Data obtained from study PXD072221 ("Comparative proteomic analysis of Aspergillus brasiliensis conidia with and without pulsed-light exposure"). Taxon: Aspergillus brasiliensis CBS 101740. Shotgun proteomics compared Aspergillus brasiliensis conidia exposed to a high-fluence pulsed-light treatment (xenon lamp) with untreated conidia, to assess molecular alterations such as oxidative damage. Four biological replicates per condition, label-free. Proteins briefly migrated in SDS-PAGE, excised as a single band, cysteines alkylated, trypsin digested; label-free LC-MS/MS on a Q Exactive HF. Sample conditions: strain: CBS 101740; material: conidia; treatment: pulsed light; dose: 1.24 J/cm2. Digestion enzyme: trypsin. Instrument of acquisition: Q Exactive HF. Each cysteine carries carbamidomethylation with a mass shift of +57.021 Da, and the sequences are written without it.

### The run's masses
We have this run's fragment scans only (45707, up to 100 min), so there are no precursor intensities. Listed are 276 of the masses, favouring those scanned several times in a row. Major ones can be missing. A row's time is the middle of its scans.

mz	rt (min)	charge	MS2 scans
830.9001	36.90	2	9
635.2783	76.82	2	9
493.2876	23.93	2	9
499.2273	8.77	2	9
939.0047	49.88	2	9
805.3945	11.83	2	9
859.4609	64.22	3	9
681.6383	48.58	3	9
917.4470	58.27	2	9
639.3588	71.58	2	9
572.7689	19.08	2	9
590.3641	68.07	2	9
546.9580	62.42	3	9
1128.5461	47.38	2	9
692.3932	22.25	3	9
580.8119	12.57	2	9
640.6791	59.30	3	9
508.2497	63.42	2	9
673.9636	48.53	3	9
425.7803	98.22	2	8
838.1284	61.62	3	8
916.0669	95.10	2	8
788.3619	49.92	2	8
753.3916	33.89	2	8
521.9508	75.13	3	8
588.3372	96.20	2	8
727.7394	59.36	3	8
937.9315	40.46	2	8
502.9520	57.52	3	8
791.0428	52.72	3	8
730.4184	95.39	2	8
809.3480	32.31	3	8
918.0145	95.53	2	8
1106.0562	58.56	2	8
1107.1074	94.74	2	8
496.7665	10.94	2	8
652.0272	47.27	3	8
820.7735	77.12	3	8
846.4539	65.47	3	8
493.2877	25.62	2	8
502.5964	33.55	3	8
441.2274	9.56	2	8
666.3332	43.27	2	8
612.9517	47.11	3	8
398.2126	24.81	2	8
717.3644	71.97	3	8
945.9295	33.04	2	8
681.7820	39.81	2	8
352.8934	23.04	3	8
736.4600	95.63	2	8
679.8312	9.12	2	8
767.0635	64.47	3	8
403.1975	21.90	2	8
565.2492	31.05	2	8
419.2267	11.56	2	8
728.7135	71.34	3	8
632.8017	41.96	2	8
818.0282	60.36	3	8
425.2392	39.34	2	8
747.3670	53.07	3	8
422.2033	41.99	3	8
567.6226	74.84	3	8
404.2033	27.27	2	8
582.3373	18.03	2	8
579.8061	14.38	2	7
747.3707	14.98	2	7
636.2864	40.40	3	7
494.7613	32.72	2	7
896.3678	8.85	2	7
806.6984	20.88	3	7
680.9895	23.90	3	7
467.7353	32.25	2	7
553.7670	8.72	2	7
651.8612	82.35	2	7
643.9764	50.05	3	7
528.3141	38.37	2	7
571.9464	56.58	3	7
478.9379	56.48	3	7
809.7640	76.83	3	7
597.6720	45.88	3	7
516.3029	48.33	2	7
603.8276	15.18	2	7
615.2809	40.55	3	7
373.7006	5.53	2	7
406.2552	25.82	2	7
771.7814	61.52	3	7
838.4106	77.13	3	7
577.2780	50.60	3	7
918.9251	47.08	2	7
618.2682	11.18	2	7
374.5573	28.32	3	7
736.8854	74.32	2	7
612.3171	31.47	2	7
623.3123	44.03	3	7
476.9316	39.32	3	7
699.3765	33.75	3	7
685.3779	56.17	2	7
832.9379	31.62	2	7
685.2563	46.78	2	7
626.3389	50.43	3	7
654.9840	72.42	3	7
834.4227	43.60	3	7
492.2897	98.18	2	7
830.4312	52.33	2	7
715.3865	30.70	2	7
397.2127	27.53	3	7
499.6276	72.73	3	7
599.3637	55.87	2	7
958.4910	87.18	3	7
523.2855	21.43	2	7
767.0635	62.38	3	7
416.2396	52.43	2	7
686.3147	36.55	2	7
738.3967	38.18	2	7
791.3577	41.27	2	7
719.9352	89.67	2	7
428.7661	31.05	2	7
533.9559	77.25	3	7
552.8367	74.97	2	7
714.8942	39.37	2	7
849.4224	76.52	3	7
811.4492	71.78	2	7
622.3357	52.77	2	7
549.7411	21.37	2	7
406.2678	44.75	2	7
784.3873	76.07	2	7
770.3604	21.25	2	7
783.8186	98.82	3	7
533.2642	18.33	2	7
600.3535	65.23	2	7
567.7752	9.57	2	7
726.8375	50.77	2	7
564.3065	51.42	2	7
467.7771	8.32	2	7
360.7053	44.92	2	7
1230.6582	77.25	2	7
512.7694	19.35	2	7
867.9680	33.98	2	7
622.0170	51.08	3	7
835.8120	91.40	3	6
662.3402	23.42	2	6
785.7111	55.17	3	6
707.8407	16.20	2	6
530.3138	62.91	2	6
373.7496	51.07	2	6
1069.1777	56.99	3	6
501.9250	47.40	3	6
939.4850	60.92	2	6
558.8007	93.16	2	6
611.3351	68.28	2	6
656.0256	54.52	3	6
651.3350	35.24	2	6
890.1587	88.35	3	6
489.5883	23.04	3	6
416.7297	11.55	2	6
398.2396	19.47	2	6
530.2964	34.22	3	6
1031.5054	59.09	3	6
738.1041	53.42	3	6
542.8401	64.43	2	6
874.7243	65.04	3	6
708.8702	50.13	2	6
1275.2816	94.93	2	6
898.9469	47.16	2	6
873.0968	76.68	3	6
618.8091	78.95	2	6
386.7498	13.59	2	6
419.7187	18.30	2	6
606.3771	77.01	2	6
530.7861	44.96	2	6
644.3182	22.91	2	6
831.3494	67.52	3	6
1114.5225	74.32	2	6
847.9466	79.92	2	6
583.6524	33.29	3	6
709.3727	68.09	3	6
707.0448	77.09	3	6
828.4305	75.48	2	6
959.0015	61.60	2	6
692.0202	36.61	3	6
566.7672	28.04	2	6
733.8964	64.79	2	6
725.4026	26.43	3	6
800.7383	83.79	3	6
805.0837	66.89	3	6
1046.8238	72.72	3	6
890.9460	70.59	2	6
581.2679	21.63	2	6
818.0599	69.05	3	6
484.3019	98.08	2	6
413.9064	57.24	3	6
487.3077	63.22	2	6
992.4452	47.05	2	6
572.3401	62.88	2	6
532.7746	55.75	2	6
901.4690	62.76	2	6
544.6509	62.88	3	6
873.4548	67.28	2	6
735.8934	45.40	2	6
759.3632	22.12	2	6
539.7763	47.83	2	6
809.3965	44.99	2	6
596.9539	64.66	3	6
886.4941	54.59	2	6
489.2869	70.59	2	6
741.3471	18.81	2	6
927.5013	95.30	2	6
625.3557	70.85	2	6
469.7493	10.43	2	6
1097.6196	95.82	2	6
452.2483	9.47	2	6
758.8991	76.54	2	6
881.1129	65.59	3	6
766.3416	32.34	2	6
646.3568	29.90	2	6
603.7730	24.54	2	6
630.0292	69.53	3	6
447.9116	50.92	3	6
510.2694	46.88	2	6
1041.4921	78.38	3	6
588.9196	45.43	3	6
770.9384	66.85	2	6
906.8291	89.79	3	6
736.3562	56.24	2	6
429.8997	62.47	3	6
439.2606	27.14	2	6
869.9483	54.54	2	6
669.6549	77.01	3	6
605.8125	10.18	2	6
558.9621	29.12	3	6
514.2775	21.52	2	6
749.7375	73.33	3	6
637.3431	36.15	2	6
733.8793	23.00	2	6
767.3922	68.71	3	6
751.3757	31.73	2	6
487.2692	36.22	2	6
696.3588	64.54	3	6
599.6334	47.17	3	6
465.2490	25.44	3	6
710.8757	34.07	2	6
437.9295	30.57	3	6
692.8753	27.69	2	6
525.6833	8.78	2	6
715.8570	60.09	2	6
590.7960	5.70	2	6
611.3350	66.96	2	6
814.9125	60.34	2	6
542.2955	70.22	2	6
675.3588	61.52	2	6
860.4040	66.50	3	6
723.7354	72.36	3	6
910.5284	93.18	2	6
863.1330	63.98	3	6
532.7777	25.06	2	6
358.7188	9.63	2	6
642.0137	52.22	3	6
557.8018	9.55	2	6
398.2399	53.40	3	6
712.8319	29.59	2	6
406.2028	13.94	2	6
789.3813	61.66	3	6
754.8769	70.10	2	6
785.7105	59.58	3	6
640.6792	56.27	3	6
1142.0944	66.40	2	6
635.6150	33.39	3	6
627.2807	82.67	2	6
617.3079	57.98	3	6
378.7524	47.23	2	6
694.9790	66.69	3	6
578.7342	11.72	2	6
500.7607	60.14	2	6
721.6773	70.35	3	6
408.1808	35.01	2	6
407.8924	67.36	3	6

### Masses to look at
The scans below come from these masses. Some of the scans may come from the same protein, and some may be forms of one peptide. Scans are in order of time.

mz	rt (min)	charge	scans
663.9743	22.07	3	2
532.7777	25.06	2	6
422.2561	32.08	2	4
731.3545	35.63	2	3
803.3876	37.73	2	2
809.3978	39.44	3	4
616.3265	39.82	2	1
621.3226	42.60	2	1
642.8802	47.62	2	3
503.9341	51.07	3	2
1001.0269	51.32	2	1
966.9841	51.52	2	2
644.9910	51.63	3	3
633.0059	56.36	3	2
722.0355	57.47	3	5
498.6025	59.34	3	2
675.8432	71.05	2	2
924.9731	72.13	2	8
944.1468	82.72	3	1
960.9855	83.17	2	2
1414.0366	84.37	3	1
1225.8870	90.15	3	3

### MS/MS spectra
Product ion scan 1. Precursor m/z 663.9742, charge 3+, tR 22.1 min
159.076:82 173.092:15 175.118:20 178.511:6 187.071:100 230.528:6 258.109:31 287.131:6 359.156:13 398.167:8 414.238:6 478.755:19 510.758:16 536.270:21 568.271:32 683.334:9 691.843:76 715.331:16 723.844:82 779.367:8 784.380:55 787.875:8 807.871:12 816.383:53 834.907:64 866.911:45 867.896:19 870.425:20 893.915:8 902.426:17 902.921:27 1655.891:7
Assignments: y1+ +R = 175.118, y7++ = 510.758, y8++ +D = 568.271, y11++ +PVD = 723.844, y12++ +Q = 787.875, y13++ +G = 816.383, y14++ +T = 866.911, y15++ +A = 902.426, b2+ +DA = 187.071, b3+ +A = 258.109, b4+ +T = 359.156, y2-NH3+ = 287.131, y7-CH4SO++ = 478.755, y8-CH4SO++ = 536.270, y11-CH4SO++ = 691.843, y11-NH3++ = 715.331, y12-NH3++ = 779.367, y13-CH4SO++ = 784.380, y13-NH3++ = 807.871, y14-CH4SO++ = 834.907, y15-CH4SO++ = 870.425, y15-NH3++ = 893.915, b5-H2O+ = 398.167, a2+ = 159.076, internal AT = 173.092, y15++ isotope = 902.921
Sequence: DAATGQPVDDRHYIM(ox)ER
Reliability: very strong
Close rivals: none

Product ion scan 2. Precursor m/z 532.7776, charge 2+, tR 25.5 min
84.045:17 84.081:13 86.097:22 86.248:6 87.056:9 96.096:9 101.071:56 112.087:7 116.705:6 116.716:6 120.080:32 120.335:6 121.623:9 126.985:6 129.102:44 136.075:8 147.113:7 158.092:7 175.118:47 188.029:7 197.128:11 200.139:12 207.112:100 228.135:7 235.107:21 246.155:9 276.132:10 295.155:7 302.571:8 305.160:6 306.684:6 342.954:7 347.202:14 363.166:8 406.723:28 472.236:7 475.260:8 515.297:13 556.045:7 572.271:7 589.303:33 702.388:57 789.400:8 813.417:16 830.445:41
Assignments: y1+ +R = 175.118, y2+ +A = 246.155, y3+ +T = 347.202, y4+ +Q = 475.260, y5+ +N = 589.303, y5++ = 295.155, y6+ +L = 702.388, y7+ +Q = 830.445, b2+ +SF = 235.107, b3+ +Q = 363.166, y1-NH3+ = 158.092, y5-NH3+ = 572.271, y7-NH3+ = 813.417, y7-H2O++ = 406.723, a2+ = 207.112, internal LN-CO = 200.139, internal LN = 228.135, internal FQ = 276.132, immonium Q-NH3 = 84.045, immonium L/I = 86.097, immonium N = 87.056, immonium Q = 101.071, immonium R-NH3 = 112.087, immonium F = 120.080
Sequence: SFQLNQTAR
Reliability: very strong
Close rivals: none

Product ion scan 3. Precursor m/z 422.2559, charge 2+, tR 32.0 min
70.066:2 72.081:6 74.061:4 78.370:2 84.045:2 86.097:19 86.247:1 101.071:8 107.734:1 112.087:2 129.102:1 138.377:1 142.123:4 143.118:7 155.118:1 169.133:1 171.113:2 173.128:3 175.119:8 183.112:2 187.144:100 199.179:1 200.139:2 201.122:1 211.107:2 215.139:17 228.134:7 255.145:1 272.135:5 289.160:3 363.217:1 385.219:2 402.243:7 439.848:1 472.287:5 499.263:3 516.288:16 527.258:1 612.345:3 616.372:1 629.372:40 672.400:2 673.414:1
Assignments: y1+ +R = 175.119, y2+ +N = 289.160, y3+ +I = 402.243, y4+ +N = 516.288, y5+ +L = 629.372, b2+ +TI = 215.139, y2-NH3+ = 272.135, y3-NH3+ = 385.219, y4-NH3+ = 499.263, y5-NH3+ = 612.345, y6-NH3++ = 363.217, a1+ = 74.061, a2+ = 187.144, internal LN-CO = 200.139, internal LN = 228.134, immonium L/I = 86.097, immonium R-NH3 = 112.087
Sequence: TILNINR
Reliability: very strong
Close rivals: none

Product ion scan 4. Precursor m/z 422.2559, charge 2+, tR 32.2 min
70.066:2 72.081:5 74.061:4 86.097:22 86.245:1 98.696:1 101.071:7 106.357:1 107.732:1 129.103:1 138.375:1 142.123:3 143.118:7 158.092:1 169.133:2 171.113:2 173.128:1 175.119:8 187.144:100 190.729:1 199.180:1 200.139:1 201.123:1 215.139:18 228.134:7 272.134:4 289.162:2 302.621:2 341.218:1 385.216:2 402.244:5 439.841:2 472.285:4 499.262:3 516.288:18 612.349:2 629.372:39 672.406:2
The same precursor as scan 3 and at about the same time. Recurring here: scan 3's b2+, y1+, y2+, y3+, y4+ and y5+.
Assignments: y1+ +R = 175.119, y2+ +N = 289.162, y3+ +I = 402.244, y4+ +N = 516.288, y5+ +L = 629.372, b2+ +TI = 215.139, y1-NH3+ = 158.092, y2-NH3+ = 272.134, y3-NH3+ = 385.216, y4-NH3+ = 499.262, y5-NH3+ = 612.349, a1+ = 74.061, a2+ = 187.144, internal LN-CO = 200.139, internal LN = 228.134, internal ILN = 341.218, immonium L/I = 86.097
Sequence: TILNINR
Reliability: very strong
Close rivals: none

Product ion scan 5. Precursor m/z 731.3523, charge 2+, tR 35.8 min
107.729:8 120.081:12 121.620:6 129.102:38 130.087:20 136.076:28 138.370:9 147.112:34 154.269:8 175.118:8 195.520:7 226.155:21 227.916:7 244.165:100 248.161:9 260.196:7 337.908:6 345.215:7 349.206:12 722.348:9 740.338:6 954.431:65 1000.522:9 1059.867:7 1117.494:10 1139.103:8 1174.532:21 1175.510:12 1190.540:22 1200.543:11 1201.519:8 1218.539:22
Assignments: y1+ +K = 147.112, y2+ +P = 244.165, y3+ +T = 345.215, b6+ = 740.338, b8+ +VD = 954.431, b9+ +Y = 1117.494, b10+ +T = 1218.539, y1-H2O+ = 129.102, y1-NH3+ = 130.087, y2-H2O+ = 226.155, b10-H2O+ = 1200.543, b10-NH3+ = 1201.519, a10+ = 1190.540, parent-H2O++ = 722.348, immonium F = 120.081, immonium Y = 136.076
Sequence: GDRFYTVDYTPK
Reliability: strong
Close rivals: none

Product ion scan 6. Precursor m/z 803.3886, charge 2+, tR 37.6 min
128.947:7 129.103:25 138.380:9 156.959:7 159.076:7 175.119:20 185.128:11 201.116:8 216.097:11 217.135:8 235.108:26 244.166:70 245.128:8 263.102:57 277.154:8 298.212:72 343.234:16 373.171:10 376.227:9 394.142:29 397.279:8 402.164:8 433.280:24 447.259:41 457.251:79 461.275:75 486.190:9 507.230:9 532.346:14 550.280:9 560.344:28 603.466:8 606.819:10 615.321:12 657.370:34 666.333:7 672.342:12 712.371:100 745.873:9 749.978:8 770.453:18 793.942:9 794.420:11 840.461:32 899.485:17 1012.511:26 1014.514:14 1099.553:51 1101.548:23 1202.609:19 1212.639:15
Assignments: y1+ +R = 175.119, y6+ = 615.321, y7+ +P = 712.371, y8+ +K = 840.461, y10+ +GD = 1012.511, y11+ +S = 1099.553, y11++ = 550.280, y12+ +L = 1212.639, y12++ = 606.819, y13++ +M = 672.342, y14++ +F = 745.873, b2+ +DF = 263.102, b3+ +M = 394.142, b4+ +L = 507.230, y2-NH3+ = 245.128, a2+ = 235.108, internal LSGD = 373.171
Sequence: DFMLSGDKPPNAASR
Reliability: very strong
Close rivals: none
Likely co-fragmented peptide: GENTTSDEISIPNAR/2 at m/z 802.38, with b4+ = 402.164, y4+ = 457.251, y6+ = 657.370, y7+ = 770.453, y9+ = 1014.514, y10+ = 1101.548

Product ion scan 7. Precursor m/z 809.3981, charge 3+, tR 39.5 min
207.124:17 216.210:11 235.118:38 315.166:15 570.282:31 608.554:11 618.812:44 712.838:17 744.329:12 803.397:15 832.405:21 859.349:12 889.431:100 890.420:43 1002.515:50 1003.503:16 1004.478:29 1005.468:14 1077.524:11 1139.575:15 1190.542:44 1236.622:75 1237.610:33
Assignments: y8+ = 832.405, y9+ +G = 889.431, y10+ +I = 1002.515, y11+ +H = 1139.575, y11++ = 570.282, y12+ +P = 1236.622, y12++ = 618.812, b3+ +KAD = 315.166, b8+ = 744.329, b10+ +FL = 1004.478, b11+ +W = 1190.542, b13++ +PH = 712.838, parent-H2O+++ = 803.397, internal PH-CO = 207.124, internal PH = 235.118
Sequence: KADGSGNNFLWPHIGAAGSHYAR
Reliability: strong
Close rivals: none

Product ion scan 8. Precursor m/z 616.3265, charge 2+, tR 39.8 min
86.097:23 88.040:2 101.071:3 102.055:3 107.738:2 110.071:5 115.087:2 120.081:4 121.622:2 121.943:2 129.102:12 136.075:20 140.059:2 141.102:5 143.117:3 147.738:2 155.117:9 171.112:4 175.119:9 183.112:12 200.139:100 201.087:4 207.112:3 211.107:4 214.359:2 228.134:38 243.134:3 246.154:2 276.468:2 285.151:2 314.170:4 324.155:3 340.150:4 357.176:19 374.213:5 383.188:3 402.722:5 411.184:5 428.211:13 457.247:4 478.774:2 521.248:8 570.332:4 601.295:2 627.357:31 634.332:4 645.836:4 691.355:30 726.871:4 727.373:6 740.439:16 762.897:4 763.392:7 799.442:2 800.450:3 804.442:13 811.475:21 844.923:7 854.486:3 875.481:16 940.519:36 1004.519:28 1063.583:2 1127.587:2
Assignments: y1+ +R = 175.119, y2+ +A = 246.154, y3+ +Q = 374.213, y4+ +M(ox) = 521.248, y5+ +I = 634.332, y6+ +G = 691.355, y7+ +L = 804.442, y7++ = 402.722, y8+ +A = 875.481, y9+ +E = 1004.519, b2+ +NI = 228.134, b3+ +E = 357.176, b4+ +A = 428.211, y4-CH4SO+ = 457.247, y5-CH4SO+ = 570.332, y6-CH4SO+ = 627.357, y7-CH4SO+ = 740.439, y8-CH4SO+ = 811.475, y9-CH4SO+ = 940.519, b2-NH3+ = 211.107, b3-NH3+ = 340.150, b4-NH3+ = 411.184, a2+ = 200.139, internal LG-CO = 143.117, internal LG = 171.112, internal EA = 201.087, internal IE = 243.134, internal IEA = 314.170, immonium L/I = 86.097, immonium Q = 101.071, immonium E = 102.055
Sequence: NIEALGIM(ox)QAR
Reliability: very strong
Close rivals: none

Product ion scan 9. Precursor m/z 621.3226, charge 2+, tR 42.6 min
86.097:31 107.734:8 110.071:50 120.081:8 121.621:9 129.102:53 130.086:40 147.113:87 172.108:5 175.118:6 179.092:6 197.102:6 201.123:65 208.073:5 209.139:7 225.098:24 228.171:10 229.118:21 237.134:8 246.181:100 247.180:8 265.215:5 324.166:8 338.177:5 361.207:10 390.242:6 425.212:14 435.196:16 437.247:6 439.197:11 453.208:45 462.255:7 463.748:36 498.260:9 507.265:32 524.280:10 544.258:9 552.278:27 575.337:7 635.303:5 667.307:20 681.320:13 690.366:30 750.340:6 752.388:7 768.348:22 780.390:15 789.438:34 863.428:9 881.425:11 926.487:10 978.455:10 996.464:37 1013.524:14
Assignments: y1+ +K = 147.113, y2+ +V = 246.181, y3+ +D = 361.207, y4+ +T = 462.255, y5+ +L = 575.337, y6+ +D = 690.366, y7+ +V = 789.438, y8+ +H = 926.487, y8++ = 463.748, y9+ +S = 1013.524, y9++ = 507.265, b2+ +DL = 229.118, b4+ +SH = 453.208, b5+ +V = 552.278, b6+ +D = 667.307, b7+ +L = 780.390, b8+ +T = 881.425, b9+ +D = 996.464, y1-H2O+ = 129.102, y1-NH3+ = 130.086, y2-H2O+ = 228.171, y9-H2O++ = 498.260, b4-H2O+ = 435.196, b8-H2O+ = 863.428, b9-H2O+ = 978.455, a2+ = 201.123, a4+ = 425.212, a5+ = 524.280, a7+ = 752.388, internal SH-CO = 197.102, internal HV-CO = 209.139, internal SH = 225.098, internal HV = 237.134, internal SHV = 324.166, internal LSHV = 437.247, immonium L/I = 86.097, immonium H = 110.071
Sequence: DLSHVDLTDVK
Reliability: very strong
Close rivals: none

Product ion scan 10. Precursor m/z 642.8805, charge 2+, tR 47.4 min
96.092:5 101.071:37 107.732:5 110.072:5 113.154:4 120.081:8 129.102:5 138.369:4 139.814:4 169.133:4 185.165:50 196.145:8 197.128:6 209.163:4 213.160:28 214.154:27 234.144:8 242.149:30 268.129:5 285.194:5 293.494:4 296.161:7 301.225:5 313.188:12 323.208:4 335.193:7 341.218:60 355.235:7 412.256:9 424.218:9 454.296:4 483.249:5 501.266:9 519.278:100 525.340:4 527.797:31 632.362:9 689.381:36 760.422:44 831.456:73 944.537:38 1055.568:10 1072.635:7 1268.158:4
Assignments: y2+ +SK = 234.144, y3+ +T = 335.193, y5+ +PS = 519.278, y6+ +L = 632.362, y7+ +G = 689.381, y8+ +A = 760.422, y9+ +A = 831.456, y10+ +I = 944.537, b2+ +VI = 213.160, b3+ +Q = 341.218, b5+ +IA = 525.340, y1-H2O+ = 129.102, y5-H2O+ = 501.266, y11-NH3+ = 1055.568, y11-H2O++ = 527.797, b3-H2O+ = 323.208, a2+ = 185.165, internal IQ-CO = 214.154, internal IQ = 242.149, internal QIA = 313.188, internal IQI = 355.235, immonium Q = 101.071
Sequence: VIQIAAGLPSTSK
Reliability: very strong
Close rivals: none

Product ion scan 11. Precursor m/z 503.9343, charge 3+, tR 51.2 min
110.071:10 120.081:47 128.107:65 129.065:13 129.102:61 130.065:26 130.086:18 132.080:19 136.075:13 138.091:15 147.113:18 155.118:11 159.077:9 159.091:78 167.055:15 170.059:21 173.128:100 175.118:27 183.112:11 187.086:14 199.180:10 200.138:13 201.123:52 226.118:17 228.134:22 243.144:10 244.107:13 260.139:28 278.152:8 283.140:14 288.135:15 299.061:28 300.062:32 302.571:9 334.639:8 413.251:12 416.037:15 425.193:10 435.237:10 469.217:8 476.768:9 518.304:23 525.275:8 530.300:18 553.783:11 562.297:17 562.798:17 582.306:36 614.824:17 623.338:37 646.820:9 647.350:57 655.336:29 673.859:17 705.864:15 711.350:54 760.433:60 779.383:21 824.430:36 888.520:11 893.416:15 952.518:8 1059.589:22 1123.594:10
Assignments: y1+ +R = 175.118, y3+ +LM(ox) = 435.237, y4+ +F = 582.306, y5+ +E = 711.350, y6+ +I = 824.430, y7+ +K = 952.518, y7++ = 476.768, y9+ +GN = 1123.594, y9++ = 562.297, y10++ +W = 655.336, y11++ +T = 705.864, b2+ +VT = 201.123, y4-CH4SO+ = 518.304, y4-NH3++ = 283.140, y5-CH4SO+ = 647.350, y6-CH4SO+ = 760.433, y8-NH3++ = 525.275, y9-CH4SO+ = 1059.589, y9-CH4SO++ = 530.300, y9-NH3++ = 553.783, y10-CH4SO++ = 623.338, y10-NH3++ = 646.820, y11-CH4SO++ = 673.859, b2-H2O+ = 183.112, a2+ = 173.128, internal GNKI = 413.251, immonium F = 120.081, immonium W = 159.091, y9++ isotope = 562.798
Sequence: VTWGNKIEFLM(ox)R
Reliability: very strong
Close rivals: none

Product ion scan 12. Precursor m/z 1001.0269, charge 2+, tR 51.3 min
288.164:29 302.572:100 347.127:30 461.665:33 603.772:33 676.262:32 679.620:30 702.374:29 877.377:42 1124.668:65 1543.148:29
Assignments: y6+ = 702.374, y10+ = 1124.668, b8+ = 877.377
Sequence: GDSVYAHFPLVIPSENKK
Reliability: weak
Close rivals: none

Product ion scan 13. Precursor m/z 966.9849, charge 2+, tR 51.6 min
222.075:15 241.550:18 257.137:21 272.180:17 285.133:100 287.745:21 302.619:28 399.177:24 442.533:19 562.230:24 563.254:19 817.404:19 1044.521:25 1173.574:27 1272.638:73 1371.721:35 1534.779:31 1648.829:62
Assignments: y8+ = 817.404, y11+ +ENL = 1173.574, y12+ +V = 1272.638, y13+ +V = 1371.721, y14+ +Y = 1534.779, y15+ +N = 1648.829, b2+ +FH = 285.133, b3+ +N = 399.177, b4+ +Y = 562.230, a2+ = 257.137
Sequence: FHNYVVENLATINEGGR
Reliability: strong
Close rivals: none

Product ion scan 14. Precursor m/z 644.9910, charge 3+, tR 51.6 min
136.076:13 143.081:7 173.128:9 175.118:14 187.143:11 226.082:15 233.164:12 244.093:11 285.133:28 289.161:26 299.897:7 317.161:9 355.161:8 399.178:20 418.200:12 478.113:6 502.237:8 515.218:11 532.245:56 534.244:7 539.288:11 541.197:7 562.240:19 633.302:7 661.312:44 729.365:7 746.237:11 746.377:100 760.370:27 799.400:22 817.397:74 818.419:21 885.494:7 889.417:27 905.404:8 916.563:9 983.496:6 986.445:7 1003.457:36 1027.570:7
Same neutral mass as scan 13, in a different charge state and at about the same time. The peaks in common include scan 13's b2+, b3+ and b4+.
Assignments: y1+ +R = 175.118, y3+ +GG = 289.161, y4+ +E = 418.200, y5+ +N = 532.245, y7+ +TI = 746.377, b2+ +FH = 285.133, b3+ +N = 399.178, b4+ +Y = 562.240, b5+ +V = 661.312, b6+ +V = 760.370, b7+ +E = 889.417, b8+ +N = 1003.457, b8++ = 502.237, y5-NH3+ = 515.218, y8-H2O+ = 799.400, b8-NH3+ = 986.445, a4+ = 534.244, internal EN-H2O = 226.082, internal EN = 244.093, immonium Y = 136.076
Sequence: FHNYVVENLATINEGGR
Reliability: very strong
Close rivals: none

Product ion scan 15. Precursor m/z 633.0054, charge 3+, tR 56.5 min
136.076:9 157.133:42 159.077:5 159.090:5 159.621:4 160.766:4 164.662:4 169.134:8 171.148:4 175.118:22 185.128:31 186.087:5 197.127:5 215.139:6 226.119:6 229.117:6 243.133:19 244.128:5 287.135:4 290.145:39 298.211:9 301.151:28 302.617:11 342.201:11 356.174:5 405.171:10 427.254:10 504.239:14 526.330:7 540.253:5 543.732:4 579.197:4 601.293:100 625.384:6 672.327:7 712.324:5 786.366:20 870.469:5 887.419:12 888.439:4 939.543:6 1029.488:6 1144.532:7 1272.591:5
Assignments: y1+ +R = 175.118, y2+ +D = 290.145, y3+ +D = 405.171, y4+ +V = 504.239, y5+ +P = 601.293, y5++ = 301.151, y7+ +GQ = 786.366, y8+ +T = 887.419, y10+ +AA = 1029.488, y11+ +D = 1144.532, b2+ +AL = 185.128, b3+ +L = 298.211, b4+ +E = 427.254, b5+ +V = 526.330, b6+ +V = 625.384, b9+ +KDA = 939.543, y6-NH3+ = 712.324, y6-H2O++ = 356.174, a2+ = 157.133, internal TG = 159.077, internal PV-CO = 169.134, internal GQ = 186.087, internal PV = 197.127, internal LE-CO = 215.139, internal QP = 226.119, internal EV = 229.117, internal LE = 243.133, internal KD = 244.128, internal TGQ = 287.135, internal LEV = 342.201
Sequence: ALLEVVKDAATGQPVDDR
Reliability: very strong
Close rivals: none

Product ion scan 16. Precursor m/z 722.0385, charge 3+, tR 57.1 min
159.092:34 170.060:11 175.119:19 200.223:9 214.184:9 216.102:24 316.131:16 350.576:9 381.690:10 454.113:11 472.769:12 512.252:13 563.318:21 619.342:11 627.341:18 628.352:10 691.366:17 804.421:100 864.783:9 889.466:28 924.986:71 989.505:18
Assignments: y1+ +R = 175.119, y8++ = 472.769, y11++ +PPD = 627.341, y12++ +Q = 691.366, y14++ +PE = 804.421, y16++ +GL = 889.466, y17++ +A = 924.986, y18++ +E = 989.505, b2+ +WE = 316.131, immonium W = 159.092
Sequence: WEAGLPEQPPDRPFAGLQR
Reliability: strong
Close rivals: none

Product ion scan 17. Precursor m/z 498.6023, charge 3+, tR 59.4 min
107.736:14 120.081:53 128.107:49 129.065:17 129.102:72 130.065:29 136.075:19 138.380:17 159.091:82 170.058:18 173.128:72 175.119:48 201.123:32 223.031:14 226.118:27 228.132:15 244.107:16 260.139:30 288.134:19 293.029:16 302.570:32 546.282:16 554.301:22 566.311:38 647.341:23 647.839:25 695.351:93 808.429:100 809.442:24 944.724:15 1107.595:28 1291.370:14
Against scan 11, the neutral mass is about 16.00 Da lighter. The peaks in common include that scan's b2+ and y1+. Shifted by that mass, divided by the ion's charge: scan 11's y4+ to 566.311, y5+ to 695.351, y6+ to 808.429, y9+ to 1107.595, y9++ to 554.301.
Assignments: y1+ +R = 175.119, y4+ +FLM = 566.311, y5+ +E = 695.351, y6+ +I = 808.429, y9+ +GNK = 1107.595, y9++ = 554.301, y10++ +W = 647.341, b2+ +VT = 201.123, a2+ = 173.128, internal WG = 244.107, internal TW-CO = 260.139, internal TW = 288.134, immonium F = 120.081, immonium W = 159.091, y10++ isotope = 647.839
Sequence: VTWGNKIEFLMR
Reliability: very strong
Close rivals: none

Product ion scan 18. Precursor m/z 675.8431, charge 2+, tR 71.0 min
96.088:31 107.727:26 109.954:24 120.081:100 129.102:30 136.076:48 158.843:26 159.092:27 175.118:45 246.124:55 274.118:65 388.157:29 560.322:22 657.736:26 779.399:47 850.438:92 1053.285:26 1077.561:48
Assignments: y1+ +R = 175.118, y6+ = 779.399, y7+ +A = 850.438, y9+ +NL = 1077.561, b2+ +SW = 274.118, b3+ +N = 388.157, a2+ = 246.124, immonium F = 120.081, immonium W = 159.092
Sequence: SWNLATLNEFR
Reliability: very strong
Close rivals: none

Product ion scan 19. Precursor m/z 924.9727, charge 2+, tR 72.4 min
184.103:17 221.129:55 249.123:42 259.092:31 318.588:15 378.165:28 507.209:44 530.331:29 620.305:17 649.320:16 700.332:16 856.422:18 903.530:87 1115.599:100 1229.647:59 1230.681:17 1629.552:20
Assignments: y5+ = 530.331, y8+ +PYI = 903.530, y10+ +PD = 1115.599, y11+ +N = 1229.647, b2+ +TF = 249.123, b3+ +E = 378.165, b4+ +E = 507.209, a2+ = 221.129, internal EE = 259.092
Sequence: TFEEINPDPYIAAQLK
Reliability: strong
Close rivals: none

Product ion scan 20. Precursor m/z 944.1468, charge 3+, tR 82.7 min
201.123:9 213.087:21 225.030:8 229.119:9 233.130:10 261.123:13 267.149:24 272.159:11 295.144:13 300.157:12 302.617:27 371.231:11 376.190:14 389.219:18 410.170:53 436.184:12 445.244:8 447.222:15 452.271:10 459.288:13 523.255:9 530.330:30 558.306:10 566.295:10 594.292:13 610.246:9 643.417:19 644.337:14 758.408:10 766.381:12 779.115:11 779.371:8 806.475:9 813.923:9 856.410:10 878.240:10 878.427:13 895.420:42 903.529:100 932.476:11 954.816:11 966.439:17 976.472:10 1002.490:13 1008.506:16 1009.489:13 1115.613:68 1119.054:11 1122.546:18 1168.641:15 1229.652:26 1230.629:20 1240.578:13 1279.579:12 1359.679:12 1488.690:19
Against scan 19, the neutral mass is about 981.49 Da heavier. Recurring here: scan 19's y5+, y8+, y10+ and y11+. Moved by the same mass: that scan's b2+ to 1230.629 (b10+ here), b3+ to 1359.679 (b11+ here), b4+ to 1488.690 (b12+ here).
Assignments: y4+ = 459.288, y5+ +A = 530.330, y6+ +I = 643.417, y7+ +Y = 806.475, y8+ +P = 903.529, y8++ = 452.271, y10+ +PD = 1115.613, y10++ = 558.306, y11+ +N = 1229.652, b2+ +FF = 295.144, b3+ +D = 410.170, b4+ +L = 523.255, b5+ +A = 594.292, b10+ = 1230.629, b11+ +E = 1359.679, b12+ +E = 1488.690, y3-NH3+ = 371.231, a2+ = 267.149, a5+ = 566.295, internal DL-CO = 201.123, internal PD = 213.087, internal DL = 229.119, internal PY-CO = 233.130, internal PY = 261.123, internal DLA = 300.157, internal FDL = 376.190, internal PYK = 389.219, internal LAPY = 445.244, internal FDLA = 447.222, internal PYIAAQ = 644.337, internal PYKTFE = 766.381
Sequence: FFDLAPYKTFEEINPDPYIAAQLK
Reliability: very strong
Close rivals: none

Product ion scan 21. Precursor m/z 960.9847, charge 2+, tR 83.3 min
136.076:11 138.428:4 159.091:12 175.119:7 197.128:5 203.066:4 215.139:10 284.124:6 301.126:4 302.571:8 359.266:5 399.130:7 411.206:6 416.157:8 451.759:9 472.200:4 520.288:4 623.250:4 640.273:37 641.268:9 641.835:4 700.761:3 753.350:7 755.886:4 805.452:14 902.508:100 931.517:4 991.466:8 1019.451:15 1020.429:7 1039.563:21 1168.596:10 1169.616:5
Assignments: y1+ +R = 175.119, y7+ = 805.452, y8+ +P = 902.508, y8++ = 451.759, y9+ +H = 1039.563, y9++ = 520.288, y10+ +E = 1168.596, y13++ +NDL = 755.886, b3+ +(pyro)-QLW = 411.206, b5+ +ND = 640.273, b6+ +L = 753.350, b8+ +EH = 1019.451, b5-NH3+ = 623.250, a2+ = 197.128, a8+ = 991.466, internal WND = 416.157, internal NDLE = 472.200, immonium Y = 136.076, immonium W = 159.091
Sequence: (pyro)-QLWNDLEHPPISYLGR
Reliability: strong
Close rivals: none

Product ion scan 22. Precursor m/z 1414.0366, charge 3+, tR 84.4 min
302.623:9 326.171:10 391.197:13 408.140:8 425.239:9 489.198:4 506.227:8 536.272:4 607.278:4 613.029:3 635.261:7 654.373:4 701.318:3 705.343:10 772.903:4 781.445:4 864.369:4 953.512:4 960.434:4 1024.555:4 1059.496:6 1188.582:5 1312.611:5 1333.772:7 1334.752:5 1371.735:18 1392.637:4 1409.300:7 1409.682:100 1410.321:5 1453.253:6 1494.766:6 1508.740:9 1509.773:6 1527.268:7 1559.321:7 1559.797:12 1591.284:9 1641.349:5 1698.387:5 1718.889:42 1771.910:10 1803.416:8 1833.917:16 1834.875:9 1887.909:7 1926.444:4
Assignments: y12+ = 1312.611, y13+ +P = 1409.682, y13++ = 705.343, y14+ +V = 1508.740, y16+ +PI = 1718.889, y17+ +D = 1833.917, y26++ = 1371.735, y27++ +Y = 1453.253, y29++ +EM(ox) = 1591.284, y33++ = 1803.416, b3+ +NLY = 391.197, b4+ +D = 506.227, b5+ +E = 635.261, b8+ +PDL = 960.434, b9+ +V = 1059.496, y13-NH3+ = 1392.637, b4-NH3+ = 489.198, internal PDL = 326.171, internal YDE = 408.140, internal PDLV = 425.239, internal PDLVEM(ox) = 701.318
Sequence: NLYDEPDLVEM(ox)YPGIIVEATKDPIVPGSGLCTNFTISR
Reliability: strong
Close rivals: none

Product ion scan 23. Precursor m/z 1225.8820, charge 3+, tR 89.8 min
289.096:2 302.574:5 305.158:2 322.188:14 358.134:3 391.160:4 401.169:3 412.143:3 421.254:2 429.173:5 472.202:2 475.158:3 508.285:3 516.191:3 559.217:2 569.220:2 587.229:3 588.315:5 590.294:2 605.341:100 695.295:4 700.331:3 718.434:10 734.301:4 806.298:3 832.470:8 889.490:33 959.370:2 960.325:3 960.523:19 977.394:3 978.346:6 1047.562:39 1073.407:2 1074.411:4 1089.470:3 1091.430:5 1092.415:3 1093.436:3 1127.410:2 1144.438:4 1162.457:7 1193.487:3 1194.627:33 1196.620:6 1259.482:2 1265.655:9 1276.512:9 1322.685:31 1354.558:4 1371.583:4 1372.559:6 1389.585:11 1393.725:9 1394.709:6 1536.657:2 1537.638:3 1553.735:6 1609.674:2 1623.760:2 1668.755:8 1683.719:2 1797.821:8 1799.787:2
Assignments: y2+ +FR = 322.188, y3+ +V = 421.254, y4+ +S = 508.285, y5+ +P = 605.341, y6+ +I = 718.434, y7+ +N = 832.470, y8+ +G = 889.490, y9+ +A = 960.523, y10+ +S = 1047.562, y11+ +F = 1194.627, y12+ +A = 1265.655, y13+ +G = 1322.685, y14+ +A = 1393.725, y15+ +C = 1553.735, y16+ +D = 1668.755, y17+ +E = 1797.821, b4+ = 358.134, b5+ +A = 429.173, b8+ +FDD = 806.298, b10+ +GD = 978.346, b11+ +L = 1091.430, b12+ +A = 1162.457, b13+ +N = 1276.512, b14+ +I = 1389.585, b15+ +F = 1536.657, y2-NH3+ = 305.158, y5-NH3+ = 588.315, b5-NH3+ = 412.143, b6-NH3+ = 559.217, b10-H2O+ = 960.325, b11-H2O+ = 1073.407, b11-NH3+ = 1074.411, b12-H2O+ = 1144.438, b13-NH3+ = 1259.482, b14-H2O+ = 1371.583, b14-NH3+ = 1372.559, internal CAG = 289.096, internal DGAF = 391.160, internal DGDL = 401.169
Sequence: NADGAFDDGDLANIFADGVEDCAGAFSAGNIPSVFR
Reliability: very strong
Close rivals: none

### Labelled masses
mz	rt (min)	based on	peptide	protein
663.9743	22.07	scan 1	DAATGQPVDDRHYIM(ox)ER	linoleate 8R-lipoxygenase (A0A1L9UH05)
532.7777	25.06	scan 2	SFQLNQTAR	linoleate 8R-lipoxygenase (A0A1L9UH05)
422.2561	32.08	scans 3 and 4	TILNINR	linoleate 8R-lipoxygenase (A0A1L9UH05)
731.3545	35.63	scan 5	GDRFYTVDYTPK	linoleate 8R-lipoxygenase (A0A1L9UH05)
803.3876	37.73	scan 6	DFMLSGDKPPNAASR	linoleate 8R-lipoxygenase (A0A1L9UH05)
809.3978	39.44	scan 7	KADGSGNNFLWPHIGAAGSHYAR	linoleate 8R-lipoxygenase (A0A1L9UH05)
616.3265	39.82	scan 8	NIEALGIM(ox)QAR	linoleate 8R-lipoxygenase (A0A1L9UH05)
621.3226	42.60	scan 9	DLSHVDLTDVK	linoleate 8R-lipoxygenase (A0A1L9UH05)
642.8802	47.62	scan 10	VIQIAAGLPSTSK	linoleate 8R-lipoxygenase (A0A1L9UH05)
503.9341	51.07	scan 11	VTWGNKIEFLM(ox)R	linoleate 8R-lipoxygenase (A0A1L9UH05)
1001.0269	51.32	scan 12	GDSVYAHFPLVIPSENKK (uncertain)	linoleate 8R-lipoxygenase (A0A1L9UH05), if the peptide is right
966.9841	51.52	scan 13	FHNYVVENLATINEGGR	linoleate 8R-lipoxygenase (A0A1L9UH05)
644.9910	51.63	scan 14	FHNYVVENLATINEGGR	linoleate 8R-lipoxygenase (A0A1L9UH05)
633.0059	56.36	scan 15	ALLEVVKDAATGQPVDDR	linoleate 8R-lipoxygenase (A0A1L9UH05)
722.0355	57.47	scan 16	WEAGLPEQPPDRPFAGLQR	linoleate 8R-lipoxygenase (A0A1L9UH05)
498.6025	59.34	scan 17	VTWGNKIEFLMR	linoleate 8R-lipoxygenase (A0A1L9UH05)
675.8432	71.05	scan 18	SWNLATLNEFR	linoleate 8R-lipoxygenase (A0A1L9UH05)
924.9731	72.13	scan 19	TFEEINPDPYIAAQLK	linoleate 8R-lipoxygenase (A0A1L9UH05)
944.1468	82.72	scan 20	FFDLAPYKTFEEINPDPYIAAQLK	linoleate 8R-lipoxygenase (A0A1L9UH05)
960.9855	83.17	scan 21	(pyro)-QLWNDLEHPPISYLGR	linoleate 8R-lipoxygenase (A0A1L9UH05)
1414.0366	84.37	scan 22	NLYDEPDLVEM(ox)YPGIIVEATKDPIVPGSGLCTNFTISR	linoleate 8R-lipoxygenase (A0A1L9UH05)
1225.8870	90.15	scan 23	NADGAFDDGDLANIFADGVEDCAGAFSAGNIPSVFR	linoleate 8R-lipoxygenase (A0A1L9UH05)

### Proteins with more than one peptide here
- Scans 1, 2, 3, 4, 5, 6, 7, 8, 9, 10, 11, 13, 14, 15, 16, 17, 18, 19, 20, 21, 22 and 23: 19 peptides of linoleate 8R-lipoxygenase (ASPBRDRAFT_127895, A0A1L9UH05). These scans cover residues 52-99, 111-126, 132-154, 272-288, 330-336, 417-493, 495-556, 568-579, 675-686, 695-709 and 808-816 of its 1081 residues. Scan 12 may belong here too.